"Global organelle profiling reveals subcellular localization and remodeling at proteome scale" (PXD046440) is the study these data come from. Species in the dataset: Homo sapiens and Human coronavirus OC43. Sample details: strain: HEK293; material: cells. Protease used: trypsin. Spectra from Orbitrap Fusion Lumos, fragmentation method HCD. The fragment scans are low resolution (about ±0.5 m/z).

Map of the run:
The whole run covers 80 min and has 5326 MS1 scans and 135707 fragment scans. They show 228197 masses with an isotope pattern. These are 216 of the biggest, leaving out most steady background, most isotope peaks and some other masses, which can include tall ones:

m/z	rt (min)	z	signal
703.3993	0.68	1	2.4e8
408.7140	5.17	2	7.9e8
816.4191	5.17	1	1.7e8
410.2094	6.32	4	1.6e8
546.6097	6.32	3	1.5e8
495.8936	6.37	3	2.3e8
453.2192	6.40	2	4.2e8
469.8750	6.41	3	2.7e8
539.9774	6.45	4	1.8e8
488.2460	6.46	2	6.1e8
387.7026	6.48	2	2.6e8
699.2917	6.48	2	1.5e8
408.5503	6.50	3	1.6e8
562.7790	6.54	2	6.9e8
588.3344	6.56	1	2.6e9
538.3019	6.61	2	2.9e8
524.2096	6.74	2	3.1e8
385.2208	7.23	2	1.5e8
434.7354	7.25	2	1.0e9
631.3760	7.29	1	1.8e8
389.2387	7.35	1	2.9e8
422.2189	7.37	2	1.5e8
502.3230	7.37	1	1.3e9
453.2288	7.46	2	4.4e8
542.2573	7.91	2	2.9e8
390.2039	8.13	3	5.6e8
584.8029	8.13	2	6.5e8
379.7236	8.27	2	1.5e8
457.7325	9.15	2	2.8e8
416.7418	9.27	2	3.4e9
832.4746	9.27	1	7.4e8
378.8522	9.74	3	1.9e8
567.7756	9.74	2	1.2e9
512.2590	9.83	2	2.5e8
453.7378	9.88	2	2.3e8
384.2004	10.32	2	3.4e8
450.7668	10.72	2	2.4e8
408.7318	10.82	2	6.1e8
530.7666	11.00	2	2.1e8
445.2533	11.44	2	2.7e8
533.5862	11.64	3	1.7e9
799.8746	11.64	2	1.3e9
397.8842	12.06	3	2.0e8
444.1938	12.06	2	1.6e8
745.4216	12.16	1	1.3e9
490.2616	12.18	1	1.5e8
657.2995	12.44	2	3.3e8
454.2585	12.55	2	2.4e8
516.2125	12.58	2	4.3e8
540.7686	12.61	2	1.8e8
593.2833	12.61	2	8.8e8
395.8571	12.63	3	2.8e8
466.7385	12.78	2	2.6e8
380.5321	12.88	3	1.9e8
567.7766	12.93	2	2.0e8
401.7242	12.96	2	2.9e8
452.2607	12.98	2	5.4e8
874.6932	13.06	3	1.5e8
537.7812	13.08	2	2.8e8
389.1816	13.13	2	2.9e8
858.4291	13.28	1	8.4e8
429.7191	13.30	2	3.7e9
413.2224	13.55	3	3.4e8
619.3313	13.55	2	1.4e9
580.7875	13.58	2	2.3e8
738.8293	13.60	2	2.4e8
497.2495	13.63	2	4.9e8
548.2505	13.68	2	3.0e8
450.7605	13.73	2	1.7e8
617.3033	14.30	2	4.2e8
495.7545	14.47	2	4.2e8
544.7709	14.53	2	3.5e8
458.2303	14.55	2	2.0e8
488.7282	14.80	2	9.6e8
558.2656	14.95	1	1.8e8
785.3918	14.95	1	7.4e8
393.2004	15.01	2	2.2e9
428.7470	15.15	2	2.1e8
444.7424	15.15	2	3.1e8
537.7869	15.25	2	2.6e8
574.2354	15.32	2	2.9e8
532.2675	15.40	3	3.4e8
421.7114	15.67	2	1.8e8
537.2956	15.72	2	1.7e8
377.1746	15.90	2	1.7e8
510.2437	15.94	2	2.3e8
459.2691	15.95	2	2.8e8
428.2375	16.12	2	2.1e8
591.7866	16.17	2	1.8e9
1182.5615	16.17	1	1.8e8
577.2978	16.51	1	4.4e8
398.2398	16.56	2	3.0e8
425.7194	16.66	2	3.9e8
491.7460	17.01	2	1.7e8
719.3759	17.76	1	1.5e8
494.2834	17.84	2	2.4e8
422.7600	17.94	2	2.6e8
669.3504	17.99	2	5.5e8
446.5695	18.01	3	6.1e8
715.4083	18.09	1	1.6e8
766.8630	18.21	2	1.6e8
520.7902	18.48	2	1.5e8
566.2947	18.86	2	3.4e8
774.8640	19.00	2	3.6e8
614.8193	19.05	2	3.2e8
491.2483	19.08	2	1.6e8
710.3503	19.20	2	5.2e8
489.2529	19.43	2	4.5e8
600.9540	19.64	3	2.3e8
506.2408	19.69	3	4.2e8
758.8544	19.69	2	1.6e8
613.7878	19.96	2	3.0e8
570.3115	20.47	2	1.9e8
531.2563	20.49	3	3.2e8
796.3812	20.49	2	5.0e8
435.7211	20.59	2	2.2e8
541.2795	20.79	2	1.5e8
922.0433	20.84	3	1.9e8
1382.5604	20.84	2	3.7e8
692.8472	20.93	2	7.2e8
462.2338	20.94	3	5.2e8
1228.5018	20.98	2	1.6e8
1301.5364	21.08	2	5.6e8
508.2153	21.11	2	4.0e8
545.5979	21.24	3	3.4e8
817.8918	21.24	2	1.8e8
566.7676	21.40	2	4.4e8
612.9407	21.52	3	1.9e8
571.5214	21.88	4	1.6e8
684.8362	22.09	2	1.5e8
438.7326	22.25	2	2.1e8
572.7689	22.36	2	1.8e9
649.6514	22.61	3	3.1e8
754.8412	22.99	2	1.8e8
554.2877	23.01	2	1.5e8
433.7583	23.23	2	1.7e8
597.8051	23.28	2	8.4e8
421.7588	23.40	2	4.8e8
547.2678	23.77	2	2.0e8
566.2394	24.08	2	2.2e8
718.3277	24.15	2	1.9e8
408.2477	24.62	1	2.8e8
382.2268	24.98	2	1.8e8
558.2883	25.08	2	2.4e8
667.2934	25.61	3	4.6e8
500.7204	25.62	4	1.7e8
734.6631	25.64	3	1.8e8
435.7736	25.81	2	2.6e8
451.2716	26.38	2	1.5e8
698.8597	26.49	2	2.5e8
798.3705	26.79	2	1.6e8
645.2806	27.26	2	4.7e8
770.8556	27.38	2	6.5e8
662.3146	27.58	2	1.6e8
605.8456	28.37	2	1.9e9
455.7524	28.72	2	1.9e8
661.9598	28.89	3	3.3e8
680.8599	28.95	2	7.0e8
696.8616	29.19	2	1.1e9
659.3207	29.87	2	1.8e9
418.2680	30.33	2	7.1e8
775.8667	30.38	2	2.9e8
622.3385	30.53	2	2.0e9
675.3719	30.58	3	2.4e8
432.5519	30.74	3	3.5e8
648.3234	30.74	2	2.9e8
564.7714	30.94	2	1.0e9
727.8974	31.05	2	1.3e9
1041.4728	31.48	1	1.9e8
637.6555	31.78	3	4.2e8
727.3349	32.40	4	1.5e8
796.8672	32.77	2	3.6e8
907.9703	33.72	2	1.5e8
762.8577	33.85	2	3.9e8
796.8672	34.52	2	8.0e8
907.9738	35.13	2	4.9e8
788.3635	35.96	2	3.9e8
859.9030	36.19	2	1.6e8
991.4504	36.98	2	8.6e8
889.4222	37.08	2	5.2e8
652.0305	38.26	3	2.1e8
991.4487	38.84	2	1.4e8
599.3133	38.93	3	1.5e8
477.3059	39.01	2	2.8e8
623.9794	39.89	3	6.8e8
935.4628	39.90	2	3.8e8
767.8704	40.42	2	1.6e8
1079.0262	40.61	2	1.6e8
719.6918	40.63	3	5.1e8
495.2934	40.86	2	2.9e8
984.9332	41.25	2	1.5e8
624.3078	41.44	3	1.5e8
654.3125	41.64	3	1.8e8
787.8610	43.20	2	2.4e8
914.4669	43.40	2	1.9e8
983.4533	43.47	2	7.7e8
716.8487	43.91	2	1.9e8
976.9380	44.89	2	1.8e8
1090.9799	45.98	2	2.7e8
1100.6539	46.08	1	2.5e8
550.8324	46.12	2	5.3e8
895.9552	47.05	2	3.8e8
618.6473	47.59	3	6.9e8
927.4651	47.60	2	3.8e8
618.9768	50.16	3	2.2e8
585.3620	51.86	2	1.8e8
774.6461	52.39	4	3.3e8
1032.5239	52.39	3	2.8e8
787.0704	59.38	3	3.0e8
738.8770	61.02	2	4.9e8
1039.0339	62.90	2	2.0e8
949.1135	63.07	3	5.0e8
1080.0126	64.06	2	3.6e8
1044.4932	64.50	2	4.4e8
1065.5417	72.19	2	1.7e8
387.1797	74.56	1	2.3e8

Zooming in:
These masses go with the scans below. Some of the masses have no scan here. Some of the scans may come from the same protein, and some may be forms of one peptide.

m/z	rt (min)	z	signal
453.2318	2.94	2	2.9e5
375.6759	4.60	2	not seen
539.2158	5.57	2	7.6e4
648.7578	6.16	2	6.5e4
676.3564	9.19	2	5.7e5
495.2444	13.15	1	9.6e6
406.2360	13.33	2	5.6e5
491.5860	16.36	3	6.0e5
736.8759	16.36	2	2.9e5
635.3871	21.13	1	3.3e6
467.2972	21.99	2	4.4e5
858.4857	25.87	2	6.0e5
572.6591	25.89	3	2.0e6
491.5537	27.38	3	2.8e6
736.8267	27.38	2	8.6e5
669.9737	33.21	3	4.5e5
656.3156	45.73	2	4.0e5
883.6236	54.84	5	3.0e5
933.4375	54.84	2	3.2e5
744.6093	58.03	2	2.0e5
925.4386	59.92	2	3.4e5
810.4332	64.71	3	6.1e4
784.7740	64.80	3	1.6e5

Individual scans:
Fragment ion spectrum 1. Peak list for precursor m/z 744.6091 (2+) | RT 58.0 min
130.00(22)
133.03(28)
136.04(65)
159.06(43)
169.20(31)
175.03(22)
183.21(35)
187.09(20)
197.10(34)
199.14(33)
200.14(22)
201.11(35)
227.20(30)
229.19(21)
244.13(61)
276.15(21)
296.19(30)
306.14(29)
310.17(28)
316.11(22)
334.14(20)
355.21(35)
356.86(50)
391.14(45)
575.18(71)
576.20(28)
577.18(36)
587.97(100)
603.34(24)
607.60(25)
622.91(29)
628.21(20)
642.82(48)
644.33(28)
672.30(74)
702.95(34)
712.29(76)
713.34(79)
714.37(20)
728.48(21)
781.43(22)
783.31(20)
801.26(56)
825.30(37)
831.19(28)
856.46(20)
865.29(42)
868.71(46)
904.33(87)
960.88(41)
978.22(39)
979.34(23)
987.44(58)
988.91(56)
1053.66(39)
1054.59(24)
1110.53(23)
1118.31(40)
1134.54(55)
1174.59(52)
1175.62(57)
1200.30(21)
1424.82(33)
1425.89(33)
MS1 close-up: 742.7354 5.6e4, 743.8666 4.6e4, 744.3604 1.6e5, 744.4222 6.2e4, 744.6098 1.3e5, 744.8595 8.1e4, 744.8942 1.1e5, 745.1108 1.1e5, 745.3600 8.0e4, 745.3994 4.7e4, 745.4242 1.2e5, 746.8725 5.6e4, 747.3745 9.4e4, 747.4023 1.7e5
Candidate sequences: none found

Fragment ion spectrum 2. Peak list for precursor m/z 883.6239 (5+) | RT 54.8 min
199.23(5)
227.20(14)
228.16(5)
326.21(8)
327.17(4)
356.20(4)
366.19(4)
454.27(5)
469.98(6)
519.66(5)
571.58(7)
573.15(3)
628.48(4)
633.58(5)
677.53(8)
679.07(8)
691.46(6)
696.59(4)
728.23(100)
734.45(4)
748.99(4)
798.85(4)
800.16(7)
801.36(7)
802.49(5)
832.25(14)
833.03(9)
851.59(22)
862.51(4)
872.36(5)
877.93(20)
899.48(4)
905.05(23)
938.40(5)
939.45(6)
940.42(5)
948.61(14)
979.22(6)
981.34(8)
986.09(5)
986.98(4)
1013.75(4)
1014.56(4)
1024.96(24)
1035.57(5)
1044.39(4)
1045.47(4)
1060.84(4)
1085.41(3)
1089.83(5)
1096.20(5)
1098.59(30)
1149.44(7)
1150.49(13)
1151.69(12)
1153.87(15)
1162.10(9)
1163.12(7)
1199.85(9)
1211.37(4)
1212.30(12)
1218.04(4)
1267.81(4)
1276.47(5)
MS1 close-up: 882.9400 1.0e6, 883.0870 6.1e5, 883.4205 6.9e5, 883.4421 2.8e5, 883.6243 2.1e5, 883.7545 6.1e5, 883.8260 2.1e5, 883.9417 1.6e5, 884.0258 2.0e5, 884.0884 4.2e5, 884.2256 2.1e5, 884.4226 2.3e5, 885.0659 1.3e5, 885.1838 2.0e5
Candidate sequences: none found

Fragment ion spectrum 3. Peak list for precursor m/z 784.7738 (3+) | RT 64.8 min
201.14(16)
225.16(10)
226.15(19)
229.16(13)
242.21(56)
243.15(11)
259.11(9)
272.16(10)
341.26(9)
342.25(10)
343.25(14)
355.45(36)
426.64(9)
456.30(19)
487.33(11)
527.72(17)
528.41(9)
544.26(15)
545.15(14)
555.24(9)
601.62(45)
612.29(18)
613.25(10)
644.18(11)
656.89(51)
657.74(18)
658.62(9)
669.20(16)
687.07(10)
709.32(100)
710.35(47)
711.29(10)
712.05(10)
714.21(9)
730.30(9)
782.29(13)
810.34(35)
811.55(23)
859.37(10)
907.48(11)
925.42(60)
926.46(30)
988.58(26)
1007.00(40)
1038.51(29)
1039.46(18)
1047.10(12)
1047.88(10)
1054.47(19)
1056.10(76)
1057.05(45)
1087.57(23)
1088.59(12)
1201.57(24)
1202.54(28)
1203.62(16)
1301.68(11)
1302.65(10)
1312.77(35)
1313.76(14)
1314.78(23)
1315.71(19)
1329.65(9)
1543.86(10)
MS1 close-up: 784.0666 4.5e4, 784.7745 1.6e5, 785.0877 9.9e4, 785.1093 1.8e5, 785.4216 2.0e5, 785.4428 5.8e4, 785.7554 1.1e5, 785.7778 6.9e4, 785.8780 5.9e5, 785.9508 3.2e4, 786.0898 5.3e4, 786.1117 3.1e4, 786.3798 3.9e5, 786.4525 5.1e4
Candidate sequences:
#1 IQVSERPLMFLLDTPGVLAPR (0.99)
Source protein: Mitochondrial ribosome-associated GTPase 1 (MTG1, Q9BT17)
Peak assignments:
242.21 b2+
272.16 y2+
341.26 b3+
343.25 y3+
355.45 y7++
456.30 y4+
527.72 b9++
555.24 y5+
601.62 b10++
612.29 y6+
709.32 y7+
710.35 y7+ M+1
714.21 b12++
810.34 b7+ or y8+
907.48 y9-H2O+
925.42 y9+
926.46 y9+ M+1
1007.00 y18++
1038.51 y10+
1039.46 y10+ M+1
1047.10 y19-H2O++
1054.47 b9+
1056.10 y19++
1201.57 b10+
1314.78 b11+
1315.71 b11+ M+1

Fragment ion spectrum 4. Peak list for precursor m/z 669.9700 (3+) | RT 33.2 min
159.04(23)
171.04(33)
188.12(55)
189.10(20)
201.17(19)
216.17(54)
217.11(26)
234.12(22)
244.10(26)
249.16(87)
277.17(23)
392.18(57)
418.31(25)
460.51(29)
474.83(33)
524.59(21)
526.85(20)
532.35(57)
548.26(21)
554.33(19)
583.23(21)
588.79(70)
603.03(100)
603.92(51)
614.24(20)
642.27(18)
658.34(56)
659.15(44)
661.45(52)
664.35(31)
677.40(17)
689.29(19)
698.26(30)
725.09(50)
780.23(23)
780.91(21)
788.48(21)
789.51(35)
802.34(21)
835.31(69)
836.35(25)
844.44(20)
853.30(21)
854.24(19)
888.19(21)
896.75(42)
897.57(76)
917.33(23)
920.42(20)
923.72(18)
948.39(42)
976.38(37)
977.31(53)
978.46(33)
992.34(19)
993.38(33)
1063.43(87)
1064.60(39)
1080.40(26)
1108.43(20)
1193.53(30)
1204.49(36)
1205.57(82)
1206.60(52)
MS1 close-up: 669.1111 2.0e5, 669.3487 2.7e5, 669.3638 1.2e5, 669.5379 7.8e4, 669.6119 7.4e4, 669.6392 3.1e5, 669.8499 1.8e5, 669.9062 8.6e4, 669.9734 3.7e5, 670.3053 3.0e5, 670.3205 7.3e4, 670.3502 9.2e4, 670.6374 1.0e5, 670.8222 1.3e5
Candidate sequences: unidentified

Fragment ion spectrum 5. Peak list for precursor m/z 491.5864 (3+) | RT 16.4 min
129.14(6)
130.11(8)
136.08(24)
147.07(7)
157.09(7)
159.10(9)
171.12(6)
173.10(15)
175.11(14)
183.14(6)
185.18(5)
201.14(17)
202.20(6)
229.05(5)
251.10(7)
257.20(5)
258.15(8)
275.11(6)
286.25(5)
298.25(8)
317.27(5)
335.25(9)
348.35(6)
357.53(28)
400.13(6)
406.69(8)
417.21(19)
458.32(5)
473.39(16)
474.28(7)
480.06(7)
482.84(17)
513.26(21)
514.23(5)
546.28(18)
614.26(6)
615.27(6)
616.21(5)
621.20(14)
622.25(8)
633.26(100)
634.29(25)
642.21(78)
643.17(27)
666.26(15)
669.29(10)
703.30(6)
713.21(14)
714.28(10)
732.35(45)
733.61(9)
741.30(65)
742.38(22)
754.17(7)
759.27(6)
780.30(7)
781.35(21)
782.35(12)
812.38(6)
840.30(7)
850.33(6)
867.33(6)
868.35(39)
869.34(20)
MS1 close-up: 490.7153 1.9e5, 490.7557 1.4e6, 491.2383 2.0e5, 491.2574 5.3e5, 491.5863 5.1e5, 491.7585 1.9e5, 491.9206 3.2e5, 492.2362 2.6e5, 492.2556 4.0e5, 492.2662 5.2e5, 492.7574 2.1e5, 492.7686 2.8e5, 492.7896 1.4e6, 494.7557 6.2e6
Candidate sequences:
#1 RQLDEVVSENQR (0.99)
Source protein: Cyclic AMP-dependent transcription factor ATF-6 alpha (ATF6, P18850)
Peak assignments:
129.14 a1+
157.09 y1-H2O+
175.11 y1+
317.27 y5++
417.21 y3+
513.26 b4+
514.23 b4+ M+1
546.28 y4+
633.26 y5+
634.29 y5+ M+1
642.21 b5+
643.17 b5+ M+1
732.35 y6+
741.30 b6+
742.38 b6+ M+1
840.30 b7+

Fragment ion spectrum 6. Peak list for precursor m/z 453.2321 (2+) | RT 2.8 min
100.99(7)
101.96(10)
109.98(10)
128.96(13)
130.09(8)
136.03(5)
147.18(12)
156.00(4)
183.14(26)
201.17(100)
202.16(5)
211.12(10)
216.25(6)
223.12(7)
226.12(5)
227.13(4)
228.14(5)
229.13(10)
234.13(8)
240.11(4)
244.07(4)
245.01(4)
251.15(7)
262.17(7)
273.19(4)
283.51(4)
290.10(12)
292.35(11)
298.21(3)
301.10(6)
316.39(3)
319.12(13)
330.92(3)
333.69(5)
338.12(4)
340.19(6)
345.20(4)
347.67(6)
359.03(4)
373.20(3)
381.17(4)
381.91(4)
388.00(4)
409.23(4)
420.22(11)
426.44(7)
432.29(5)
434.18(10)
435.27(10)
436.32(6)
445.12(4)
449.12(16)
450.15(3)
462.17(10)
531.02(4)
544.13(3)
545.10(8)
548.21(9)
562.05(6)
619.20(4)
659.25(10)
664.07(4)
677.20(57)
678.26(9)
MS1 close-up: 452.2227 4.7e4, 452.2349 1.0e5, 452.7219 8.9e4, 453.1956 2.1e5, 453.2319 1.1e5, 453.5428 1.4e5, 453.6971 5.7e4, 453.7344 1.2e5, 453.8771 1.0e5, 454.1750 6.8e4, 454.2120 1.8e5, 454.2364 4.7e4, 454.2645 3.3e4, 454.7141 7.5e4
Candidate sequences:
#1 EVEVSQSK (0.99)
Source protein: Centlein (CNTLN, Q9NXG0)
Peak assignments:
101.96 a1+
128.96 y1-H2O+
147.18 y1+
201.17 a2+
211.12 b2-H2O+
229.13 b2+
234.13 y2+
340.19 b3-H2O+
449.12 y4+
450.15 y4+ M+1
544.13 b5+
548.21 y5+
659.25 y6-H2O+
677.20 y6+
678.26 y6+ M+1

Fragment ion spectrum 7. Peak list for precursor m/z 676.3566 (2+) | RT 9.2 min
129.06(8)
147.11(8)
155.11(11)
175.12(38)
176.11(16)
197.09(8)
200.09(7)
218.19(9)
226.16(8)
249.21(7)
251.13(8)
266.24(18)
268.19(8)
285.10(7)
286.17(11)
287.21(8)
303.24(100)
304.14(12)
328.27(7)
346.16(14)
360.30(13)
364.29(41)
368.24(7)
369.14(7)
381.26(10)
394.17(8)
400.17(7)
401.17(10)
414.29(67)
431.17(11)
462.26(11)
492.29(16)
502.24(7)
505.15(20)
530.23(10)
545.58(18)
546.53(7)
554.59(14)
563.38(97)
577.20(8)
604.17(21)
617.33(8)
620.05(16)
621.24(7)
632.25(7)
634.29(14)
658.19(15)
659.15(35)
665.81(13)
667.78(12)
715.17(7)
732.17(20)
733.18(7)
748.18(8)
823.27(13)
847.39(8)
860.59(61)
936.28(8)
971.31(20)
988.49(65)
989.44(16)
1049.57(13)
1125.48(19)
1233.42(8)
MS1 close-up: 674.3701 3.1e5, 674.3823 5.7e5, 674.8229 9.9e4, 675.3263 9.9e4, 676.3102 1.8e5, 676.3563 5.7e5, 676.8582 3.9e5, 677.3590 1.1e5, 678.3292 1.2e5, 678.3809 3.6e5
Candidate sequences:
#1 LLHQQQVSDQR (0.99)
Source protein: Centlein (CNTLN, Q9NXG0)
Peak assignments:
175.12 y1+
285.10 y2-H2O+
286.17 y2-NH3+
303.24 y2+
346.16 b3-H2O+
364.29 b3+
400.17 y3-H2O+
401.17 y3-NH3+
492.29 b4+
505.15 y4+
563.38 y9++
604.17 y5+
620.05 y10++
732.17 y6+
733.18 y6+ M+1
847.39 b7+
860.59 y7+
988.49 y8+
989.44 y8+ M+1
1049.57 b9+
1125.48 y9+

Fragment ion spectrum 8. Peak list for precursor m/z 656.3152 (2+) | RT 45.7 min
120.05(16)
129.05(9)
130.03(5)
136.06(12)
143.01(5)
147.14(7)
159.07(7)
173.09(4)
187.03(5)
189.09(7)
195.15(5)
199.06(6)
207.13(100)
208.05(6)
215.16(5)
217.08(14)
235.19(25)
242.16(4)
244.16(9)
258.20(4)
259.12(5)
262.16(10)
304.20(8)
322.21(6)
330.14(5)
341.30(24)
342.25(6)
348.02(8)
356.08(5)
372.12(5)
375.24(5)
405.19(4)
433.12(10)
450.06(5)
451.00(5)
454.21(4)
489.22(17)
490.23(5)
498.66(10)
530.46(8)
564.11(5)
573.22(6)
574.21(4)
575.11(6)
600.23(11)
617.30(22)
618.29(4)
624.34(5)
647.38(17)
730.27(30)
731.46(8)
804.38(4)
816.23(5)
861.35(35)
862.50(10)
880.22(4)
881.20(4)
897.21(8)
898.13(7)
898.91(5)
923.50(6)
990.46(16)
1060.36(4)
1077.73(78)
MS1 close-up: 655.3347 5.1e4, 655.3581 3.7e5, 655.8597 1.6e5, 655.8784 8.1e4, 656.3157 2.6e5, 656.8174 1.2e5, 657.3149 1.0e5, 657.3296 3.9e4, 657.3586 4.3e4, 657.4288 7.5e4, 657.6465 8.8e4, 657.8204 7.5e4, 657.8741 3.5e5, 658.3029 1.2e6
Candidate sequences:
#1 SFSEMLQNLDK (0.99)
Source protein: Centlein (CNTLN, Q9NXG0)
Peak assignments:
120.05 F immonium
129.05 y1-H2O+
147.14 y1+
207.13 a2+
217.08 b2-H2O+
235.19 b2+
244.16 y2-H2O+
262.16 y2+
304.20 b3-H2O+
322.21 b3+
375.24 y3+
433.12 b4-H2O+
451.00 b4+
489.22 y4+
490.23 y4+ M+1
530.46 y9-H2O++
564.11 b5-H2O+
600.23 y5-NH3+
617.30 y5+
618.29 y5+ M+1
647.38 precursor-H2O++
730.27 y6+
731.46 y6+ M+1
861.35 y7+
862.50 y7+ M+1
990.46 y8+
1077.73 y9+

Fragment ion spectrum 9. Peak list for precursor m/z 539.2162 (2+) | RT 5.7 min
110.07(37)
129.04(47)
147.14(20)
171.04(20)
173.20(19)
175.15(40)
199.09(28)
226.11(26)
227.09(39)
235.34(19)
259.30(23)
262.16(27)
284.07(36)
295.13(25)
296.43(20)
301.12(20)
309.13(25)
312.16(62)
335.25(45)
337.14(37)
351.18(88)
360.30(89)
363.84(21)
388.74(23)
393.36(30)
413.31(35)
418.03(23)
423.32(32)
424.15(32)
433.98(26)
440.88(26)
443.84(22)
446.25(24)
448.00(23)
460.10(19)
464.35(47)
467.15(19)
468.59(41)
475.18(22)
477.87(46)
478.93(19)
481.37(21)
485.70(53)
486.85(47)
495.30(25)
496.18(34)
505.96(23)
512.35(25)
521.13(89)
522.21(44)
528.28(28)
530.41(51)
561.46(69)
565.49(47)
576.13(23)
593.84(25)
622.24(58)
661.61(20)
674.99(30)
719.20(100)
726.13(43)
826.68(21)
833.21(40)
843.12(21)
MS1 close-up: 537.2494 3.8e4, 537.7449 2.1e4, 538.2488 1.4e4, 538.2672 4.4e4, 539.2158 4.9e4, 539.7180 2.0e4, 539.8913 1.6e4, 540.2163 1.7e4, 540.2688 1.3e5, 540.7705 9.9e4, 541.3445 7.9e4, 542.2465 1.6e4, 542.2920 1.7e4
Candidate sequences:
#1 EDGGPGTEC(+57.02)R (0.99)
Source protein: KICSTOR complex protein SZT2 (SZT2, Q5T011)
Peak assignments:
175.15 y1+
227.09 b2-H2O+
284.07 b3-H2O+
335.25 y2+
360.30 y6++
388.74 y7++
446.25 y3-H2O+
464.35 y3+
495.30 b6-H2O+
530.41 precursor-H2O++
565.49 y4+
622.24 y5+
719.20 y6+
833.21 y8+

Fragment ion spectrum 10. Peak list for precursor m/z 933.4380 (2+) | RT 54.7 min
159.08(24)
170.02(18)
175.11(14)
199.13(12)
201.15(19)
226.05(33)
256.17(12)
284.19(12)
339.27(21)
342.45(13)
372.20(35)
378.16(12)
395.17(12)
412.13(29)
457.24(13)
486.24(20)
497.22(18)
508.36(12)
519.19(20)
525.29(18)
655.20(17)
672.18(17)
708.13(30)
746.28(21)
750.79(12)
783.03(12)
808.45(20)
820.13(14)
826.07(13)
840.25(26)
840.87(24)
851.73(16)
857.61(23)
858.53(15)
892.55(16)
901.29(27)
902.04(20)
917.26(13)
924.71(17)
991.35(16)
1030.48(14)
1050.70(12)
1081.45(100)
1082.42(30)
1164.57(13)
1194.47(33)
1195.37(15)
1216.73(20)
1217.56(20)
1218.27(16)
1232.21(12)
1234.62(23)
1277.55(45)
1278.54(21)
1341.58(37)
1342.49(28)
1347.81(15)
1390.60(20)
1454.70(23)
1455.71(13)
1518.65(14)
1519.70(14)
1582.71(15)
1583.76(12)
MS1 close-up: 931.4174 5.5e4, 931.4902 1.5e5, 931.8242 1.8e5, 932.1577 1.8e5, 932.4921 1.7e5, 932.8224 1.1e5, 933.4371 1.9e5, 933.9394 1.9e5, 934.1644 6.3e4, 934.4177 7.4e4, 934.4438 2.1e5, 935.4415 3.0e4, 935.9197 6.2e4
Candidate sequences:
#1 WPQIM(+15.99)IFPEGTC(+57.02)TNR (0.99)
Source protein: Lysophosphatidylcholine acyltransferase 1 (LPCAT1, Q8NF37)
Peak assignments:
175.11 y1+
256.17 a2+
284.19 b2+
372.20 y3-H2O+
395.17 b3-NH3+
412.13 b3+
497.22 a4+
508.36 b4-NH3+
525.29 b4+
655.20 b5-NH3+
672.18 b5+
708.13 y6+
1081.45 y9+
1082.42 y9+ M+1
1194.47 y10+
1195.37 y10+ M+1
1341.58 y11+
1342.49 y11+ M+1
1454.70 y12+
1455.71 y12+ M+1
1582.71 y13+
1583.76 y13+ M+1

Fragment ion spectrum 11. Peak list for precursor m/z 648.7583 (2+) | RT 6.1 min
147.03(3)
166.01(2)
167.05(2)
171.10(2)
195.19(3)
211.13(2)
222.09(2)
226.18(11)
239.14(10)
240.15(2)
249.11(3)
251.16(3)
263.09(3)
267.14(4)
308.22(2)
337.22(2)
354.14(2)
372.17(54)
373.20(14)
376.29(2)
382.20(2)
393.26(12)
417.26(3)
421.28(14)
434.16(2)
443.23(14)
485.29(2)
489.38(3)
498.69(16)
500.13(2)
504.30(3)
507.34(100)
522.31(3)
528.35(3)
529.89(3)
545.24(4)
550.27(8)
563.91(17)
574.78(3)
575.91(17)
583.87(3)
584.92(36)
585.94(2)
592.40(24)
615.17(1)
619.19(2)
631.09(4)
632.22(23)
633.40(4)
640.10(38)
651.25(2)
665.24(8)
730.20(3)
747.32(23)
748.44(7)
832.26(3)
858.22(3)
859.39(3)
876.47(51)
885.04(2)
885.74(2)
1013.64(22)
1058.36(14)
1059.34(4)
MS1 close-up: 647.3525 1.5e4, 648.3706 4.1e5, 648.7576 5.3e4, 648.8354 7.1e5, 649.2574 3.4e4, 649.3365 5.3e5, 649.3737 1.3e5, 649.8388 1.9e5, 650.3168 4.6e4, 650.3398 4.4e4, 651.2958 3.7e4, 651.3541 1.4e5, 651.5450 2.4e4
Candidate sequences:
#1 THPESC(+57.02)SYC(+57.02)R (0.90)
Source protein: Protein hinderin (KIAA1328, Q86T90)
Peak assignments:
211.13 a2+
239.14 b2+
308.22 a3+
529.89 y8++
584.92 y4+
585.94 y4+ M+1
640.10 precursor-H2O++
832.26 y6+
1058.36 y8+
1059.34 y8+ M+1

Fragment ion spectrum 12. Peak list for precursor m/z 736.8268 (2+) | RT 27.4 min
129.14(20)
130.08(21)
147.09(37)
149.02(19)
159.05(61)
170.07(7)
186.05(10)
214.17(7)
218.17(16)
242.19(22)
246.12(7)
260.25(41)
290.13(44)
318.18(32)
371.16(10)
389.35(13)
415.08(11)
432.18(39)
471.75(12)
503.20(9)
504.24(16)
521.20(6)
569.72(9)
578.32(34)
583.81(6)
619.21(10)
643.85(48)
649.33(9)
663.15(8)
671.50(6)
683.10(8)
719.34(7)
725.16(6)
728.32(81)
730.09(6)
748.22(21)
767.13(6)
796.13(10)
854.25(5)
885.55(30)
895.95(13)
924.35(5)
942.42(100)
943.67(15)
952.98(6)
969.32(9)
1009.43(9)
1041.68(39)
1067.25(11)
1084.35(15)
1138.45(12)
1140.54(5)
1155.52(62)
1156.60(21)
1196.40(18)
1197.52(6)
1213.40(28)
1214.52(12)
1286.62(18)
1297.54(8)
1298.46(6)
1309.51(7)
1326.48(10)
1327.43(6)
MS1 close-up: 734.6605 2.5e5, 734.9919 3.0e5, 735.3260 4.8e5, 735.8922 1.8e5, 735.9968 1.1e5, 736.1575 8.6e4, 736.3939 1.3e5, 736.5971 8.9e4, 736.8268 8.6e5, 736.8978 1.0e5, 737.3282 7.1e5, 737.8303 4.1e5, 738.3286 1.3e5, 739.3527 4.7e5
Candidate sequences:
#1 WMNVGHEDDELK (0.90)
#2 ETLEM(+15.99)FSDDIEK (0.05)
Another sequence also explains some of the peaks.
Source protein: Serine/threonine-protein kinase MARK2 (MARK2, Q7KZI7)
Peak assignments for the leading candidate:
129.14 y1-H2O+
130.08 y1-NH3+
147.09 y1+
242.19 y2-H2O+
260.25 y2+
290.13 a2+
318.18 b2+
371.16 y3-H2O+
389.35 y3+
415.08 b3-NH3+
432.18 b3+
471.75 y8++
503.20 a4+
504.24 y4+
521.20 y9++
578.32 y10++
619.21 y5+
643.85 y11++
725.16 b6+
748.22 y6+
854.25 b7+
885.55 y7+
924.35 y8-H2O+
942.42 y8+
969.32 b8+
1041.68 y9+
1067.25 b9-NH3+
1084.35 b9+
1138.45 y10-NH3+
1155.52 y10+
1156.60 y10+ M+1
1196.40 b10-NH3+
1197.52 b10-NH3+ M+1
1213.40 b10+
1214.52 b10+ M+1
1286.62 y11+
1309.51 b11-NH3+
1326.48 b11+
1327.43 b11+ M+1

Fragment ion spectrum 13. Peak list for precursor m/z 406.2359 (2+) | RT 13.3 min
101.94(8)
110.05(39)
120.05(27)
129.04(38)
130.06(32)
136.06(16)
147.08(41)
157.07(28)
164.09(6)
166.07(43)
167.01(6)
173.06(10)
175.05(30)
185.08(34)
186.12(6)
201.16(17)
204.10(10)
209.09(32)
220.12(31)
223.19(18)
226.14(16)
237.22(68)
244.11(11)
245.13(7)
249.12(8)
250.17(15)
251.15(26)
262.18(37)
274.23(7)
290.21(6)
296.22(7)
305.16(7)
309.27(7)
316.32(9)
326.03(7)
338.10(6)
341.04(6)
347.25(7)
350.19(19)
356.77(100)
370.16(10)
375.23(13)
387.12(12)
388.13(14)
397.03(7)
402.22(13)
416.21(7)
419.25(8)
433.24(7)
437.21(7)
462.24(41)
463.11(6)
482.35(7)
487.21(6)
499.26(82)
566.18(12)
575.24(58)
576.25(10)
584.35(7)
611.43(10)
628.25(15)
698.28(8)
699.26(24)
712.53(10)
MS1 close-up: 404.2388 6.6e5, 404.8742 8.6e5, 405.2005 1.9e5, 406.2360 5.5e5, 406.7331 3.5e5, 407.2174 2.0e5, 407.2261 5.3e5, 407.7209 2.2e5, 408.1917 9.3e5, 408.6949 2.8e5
Candidate sequences:
#1 VHISIDK (0.99)
Source protein: Centlein (CNTLN, Q9NXG0)
Peak assignments:
110.05 H immonium
129.04 y1-H2O+
147.08 y1+
209.09 a2+
237.22 b2+
244.11 y2-H2O+
262.18 y2+
350.19 b3+
356.77 y6++
375.23 y3+
419.25 b4-H2O+
437.21 b4+
462.24 y4+
463.11 y4+ M+1
575.24 y5+
576.25 y5+ M+1

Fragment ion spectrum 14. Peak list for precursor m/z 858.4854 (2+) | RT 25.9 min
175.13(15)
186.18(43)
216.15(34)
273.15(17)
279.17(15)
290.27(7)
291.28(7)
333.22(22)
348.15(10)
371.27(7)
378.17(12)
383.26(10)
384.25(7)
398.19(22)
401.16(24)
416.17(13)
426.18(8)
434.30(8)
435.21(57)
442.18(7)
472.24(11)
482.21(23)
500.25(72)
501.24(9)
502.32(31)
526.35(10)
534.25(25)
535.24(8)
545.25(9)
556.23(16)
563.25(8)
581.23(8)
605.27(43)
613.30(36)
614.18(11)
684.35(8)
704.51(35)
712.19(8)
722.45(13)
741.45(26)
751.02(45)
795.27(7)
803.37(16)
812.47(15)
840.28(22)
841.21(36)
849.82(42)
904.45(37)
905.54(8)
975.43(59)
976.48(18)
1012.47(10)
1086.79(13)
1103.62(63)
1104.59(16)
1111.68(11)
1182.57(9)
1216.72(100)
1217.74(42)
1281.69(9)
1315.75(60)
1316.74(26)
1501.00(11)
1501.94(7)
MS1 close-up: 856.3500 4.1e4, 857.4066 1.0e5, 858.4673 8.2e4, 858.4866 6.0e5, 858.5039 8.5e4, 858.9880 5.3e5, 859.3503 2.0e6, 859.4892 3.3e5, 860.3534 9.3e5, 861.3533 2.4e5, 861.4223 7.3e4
Candidate sequences:
#1 SQGKVLQATVVAVGSGSK (0.99)
Source protein: 10 kDa heat shock protein, mitochondrial (HSPE1, P61604)
Peak assignments:
216.15 b2+
273.15 b3+
378.17 y4+
383.26 b4-H2O+
401.16 b4+
435.21 y5+
472.24 a5+
482.21 b5-H2O+
500.25 b5+
501.24 b5+ M+1
534.25 y6+
535.24 y6+ M+1
605.27 y7+
613.30 b6+
614.18 b6+ M+1
704.51 y8+
722.45 y15++
741.45 b7+
751.02 y16++
795.27 b8-NH3+
803.37 y9+
812.47 b8+
849.82 precursor-H2O++
904.45 y10+
905.54 y10+ M+1
975.43 y11+
976.48 y11+ M+1
1012.47 b10+
1103.62 y12+
1104.59 y12+ M+1
1111.68 b11+
1182.57 b12+
1216.72 y13+
1217.74 y13+ M+1
1281.69 b13+
1315.75 y14+
1316.74 y14+ M+1
1501.00 y16+
1501.94 y16+ M+1

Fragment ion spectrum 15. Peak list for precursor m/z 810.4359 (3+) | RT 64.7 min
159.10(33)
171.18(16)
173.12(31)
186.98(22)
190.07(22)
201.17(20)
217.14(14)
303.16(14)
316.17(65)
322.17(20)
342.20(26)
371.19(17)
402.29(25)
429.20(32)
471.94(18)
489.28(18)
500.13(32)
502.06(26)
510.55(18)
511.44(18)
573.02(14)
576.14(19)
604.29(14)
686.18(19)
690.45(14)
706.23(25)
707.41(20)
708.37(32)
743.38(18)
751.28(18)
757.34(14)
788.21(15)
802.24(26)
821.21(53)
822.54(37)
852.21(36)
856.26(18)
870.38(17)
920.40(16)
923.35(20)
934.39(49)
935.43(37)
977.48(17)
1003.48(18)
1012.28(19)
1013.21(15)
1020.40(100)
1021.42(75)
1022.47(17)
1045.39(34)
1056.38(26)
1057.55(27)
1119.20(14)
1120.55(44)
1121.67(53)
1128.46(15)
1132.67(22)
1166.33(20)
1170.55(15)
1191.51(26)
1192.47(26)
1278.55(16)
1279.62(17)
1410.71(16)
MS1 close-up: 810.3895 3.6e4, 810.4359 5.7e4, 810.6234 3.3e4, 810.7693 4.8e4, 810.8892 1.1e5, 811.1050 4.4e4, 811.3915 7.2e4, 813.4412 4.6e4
Candidate sequences:
#1 LVNPQHVFLTFLPATFSDVQR (0.99)
Source protein: KICSTOR complex protein SZT2 (SZT2, Q5T011)
Peak assignments:
303.16 y2+
402.29 y3+
500.13 y4-NH3+
604.29 y5+
751.28 y6+
788.21 b7+
821.21 y14++
852.21 y7+
923.35 y8+
1003.48 y17++ or y9-NH3+
1020.40 y9+
1021.42 y9+ M+1
1119.20 b20-H2O++
1128.46 b20++

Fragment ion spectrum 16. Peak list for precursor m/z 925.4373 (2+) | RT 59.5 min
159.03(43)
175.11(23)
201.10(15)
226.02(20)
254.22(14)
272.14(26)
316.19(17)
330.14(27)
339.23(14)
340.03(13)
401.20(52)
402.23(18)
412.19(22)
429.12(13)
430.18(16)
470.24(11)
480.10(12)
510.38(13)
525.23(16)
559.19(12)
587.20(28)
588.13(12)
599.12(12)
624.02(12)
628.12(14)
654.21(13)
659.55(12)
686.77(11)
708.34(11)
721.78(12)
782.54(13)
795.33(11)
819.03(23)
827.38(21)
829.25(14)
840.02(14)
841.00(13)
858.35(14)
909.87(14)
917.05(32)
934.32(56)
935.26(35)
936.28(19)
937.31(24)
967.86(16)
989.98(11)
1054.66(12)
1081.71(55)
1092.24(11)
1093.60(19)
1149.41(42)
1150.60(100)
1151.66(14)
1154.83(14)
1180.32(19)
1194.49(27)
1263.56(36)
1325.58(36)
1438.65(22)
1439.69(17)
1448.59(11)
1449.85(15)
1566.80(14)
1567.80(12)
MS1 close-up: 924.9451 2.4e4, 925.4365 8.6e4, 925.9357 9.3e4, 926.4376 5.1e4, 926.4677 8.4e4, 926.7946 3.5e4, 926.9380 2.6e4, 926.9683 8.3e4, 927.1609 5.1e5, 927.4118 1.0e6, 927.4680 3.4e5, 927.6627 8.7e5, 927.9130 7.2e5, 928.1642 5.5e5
Compared with scan 10, the neutral mass is about 16.00 Da lighter. Shared peaks include that scan's b3+, b4+, y1+, y6+, y9+ and y10+. Shifted by that mass: scan 10's y11+ to 1325.58, y12+ to 1438.65, y13+ to 1566.80.
Candidate sequences:
#1 WPQIMIFPEGTC(+57.02)TNR (0.99)
Source protein: Lysophosphatidylcholine acyltransferase 1 (LPCAT1, Q8NF37)
Peak assignments:
175.11 y1+
272.14 y2-NH3+
412.19 b3+
525.23 b4+
708.34 y6+
934.32 y8+
935.26 y8+ M+1
1081.71 y9+
1194.49 y10+
1325.58 y11+
1438.65 y12+
1439.69 y12+ M+1
1566.80 y13+
1567.80 y13+ M+1

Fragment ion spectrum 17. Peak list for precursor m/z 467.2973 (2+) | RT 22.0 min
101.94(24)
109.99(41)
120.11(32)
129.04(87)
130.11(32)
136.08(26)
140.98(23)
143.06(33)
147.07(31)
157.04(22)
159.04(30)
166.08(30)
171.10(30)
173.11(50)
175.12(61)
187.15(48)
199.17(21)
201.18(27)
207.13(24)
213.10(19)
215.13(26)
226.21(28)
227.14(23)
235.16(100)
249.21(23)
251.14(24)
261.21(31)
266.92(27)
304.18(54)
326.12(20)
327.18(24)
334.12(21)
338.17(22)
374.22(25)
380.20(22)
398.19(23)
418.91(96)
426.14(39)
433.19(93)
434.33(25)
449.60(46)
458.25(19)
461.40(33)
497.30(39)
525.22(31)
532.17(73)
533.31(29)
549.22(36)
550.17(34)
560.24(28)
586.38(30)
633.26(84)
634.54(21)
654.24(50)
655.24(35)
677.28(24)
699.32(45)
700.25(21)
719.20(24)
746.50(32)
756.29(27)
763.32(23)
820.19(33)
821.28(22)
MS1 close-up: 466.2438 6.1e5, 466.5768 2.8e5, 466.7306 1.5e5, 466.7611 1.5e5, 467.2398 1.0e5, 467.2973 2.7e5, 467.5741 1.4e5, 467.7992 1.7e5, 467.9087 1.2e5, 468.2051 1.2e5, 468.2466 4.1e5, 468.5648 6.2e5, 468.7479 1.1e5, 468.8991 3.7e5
Candidate sequences:
#1 PHLLVLNK (0.99)
Source protein: Mitochondrial ribosome-associated GTPase 1 (MTG1, Q9BT17)
Peak assignments:
109.99 H immonium
129.04 y1-H2O+
147.07 y1+
207.13 a2+
235.16 b2+
261.21 y2+
374.22 y3+
418.91 y7++
458.25 precursor-H2O++
461.40 b4+
560.24 b5+
586.38 y5+
699.32 y6+
700.25 y6+ M+1

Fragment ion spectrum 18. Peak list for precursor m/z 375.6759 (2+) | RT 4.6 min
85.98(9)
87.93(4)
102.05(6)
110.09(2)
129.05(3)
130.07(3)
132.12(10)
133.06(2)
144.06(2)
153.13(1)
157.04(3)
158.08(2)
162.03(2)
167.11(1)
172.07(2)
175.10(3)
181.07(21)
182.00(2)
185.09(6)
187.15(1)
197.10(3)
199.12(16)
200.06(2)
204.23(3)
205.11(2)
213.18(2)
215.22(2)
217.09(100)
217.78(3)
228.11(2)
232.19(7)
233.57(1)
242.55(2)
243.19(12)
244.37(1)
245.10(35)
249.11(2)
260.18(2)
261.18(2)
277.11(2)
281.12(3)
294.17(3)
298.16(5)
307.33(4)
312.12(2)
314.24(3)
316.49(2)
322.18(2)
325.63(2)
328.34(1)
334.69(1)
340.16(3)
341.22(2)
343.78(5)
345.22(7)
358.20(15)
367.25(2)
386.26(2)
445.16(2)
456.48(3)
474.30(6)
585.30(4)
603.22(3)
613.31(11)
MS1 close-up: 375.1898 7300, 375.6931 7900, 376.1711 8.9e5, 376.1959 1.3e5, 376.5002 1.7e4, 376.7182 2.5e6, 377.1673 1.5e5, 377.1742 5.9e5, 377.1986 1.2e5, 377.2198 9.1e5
Candidate sequences:
#1 TEGGVC(+57.02)K (0.90)
Source protein: Tripartite motif-containing protein 67 (TRIM67, Q6ZTA4)
Peak assignments:
129.05 y1-H2O+
307.33 y2+
345.22 b4+

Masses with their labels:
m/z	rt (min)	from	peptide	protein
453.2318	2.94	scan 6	EVEVSQSK	CNTLN
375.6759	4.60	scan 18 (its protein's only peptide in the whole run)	TEGGVC(+57.02)K	TRIM67 (rests on one peptide)
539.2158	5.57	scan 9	EDGGPGTEC(+57.02)R	SZT2
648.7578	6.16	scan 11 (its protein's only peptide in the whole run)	THPESC(+57.02)SYC(+57.02)R	KIAA1328 (rests on one peptide)
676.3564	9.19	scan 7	LLHQQQVSDQR	CNTLN
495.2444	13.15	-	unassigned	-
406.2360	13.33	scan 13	VHISIDK	CNTLN
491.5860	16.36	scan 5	RQLDEVVSENQR	ATF6
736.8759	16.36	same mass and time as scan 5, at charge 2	RQLDEVVSENQR	ATF6
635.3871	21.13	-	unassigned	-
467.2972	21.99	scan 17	PHLLVLNK	MTG1
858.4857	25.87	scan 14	SQGKVLQATVVAVGSGSK	HSPE1
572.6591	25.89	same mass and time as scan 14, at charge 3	SQGKVLQATVVAVGSGSK	HSPE1
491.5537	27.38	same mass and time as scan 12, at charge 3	WMNVGHEDDELK	MARK2
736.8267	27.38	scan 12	WMNVGHEDDELK	MARK2
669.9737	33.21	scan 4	unassigned	-
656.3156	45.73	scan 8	SFSEMLQNLDK	CNTLN
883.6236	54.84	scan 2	unassigned	-
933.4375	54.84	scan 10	WPQIM(+15.99)IFPEGTC(+57.02)TNR	LPCAT1
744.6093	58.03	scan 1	unassigned	-
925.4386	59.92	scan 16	WPQIMIFPEGTC(+57.02)TNR	LPCAT1
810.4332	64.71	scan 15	LVNPQHVFLTFLPATFSDVQR	SZT2
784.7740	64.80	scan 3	IQVSERPLMFLLDTPGVLAPR	MTG1

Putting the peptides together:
- Scans 3 and 17: 2 peptides of Mitochondrial ribosome-associated GTPase 1 (MTG1, Q9BT17). These scans cover residues 77-84 and 190-210 of its 334 residues.
- Scans 6, 7, 8 and 13: 4 peptides of Centlein (CNTLN, Q9NXG0). These scans cover residues 295-302, 641-647, 1019-1029 and 1166-1176 of its 1405 residues.
- Scans 9 and 15: 2 peptides of KICSTOR complex protein SZT2 (SZT2, Q5T011). These scans cover residues 1128-1148 and 1940-1949 of its 3432 residues.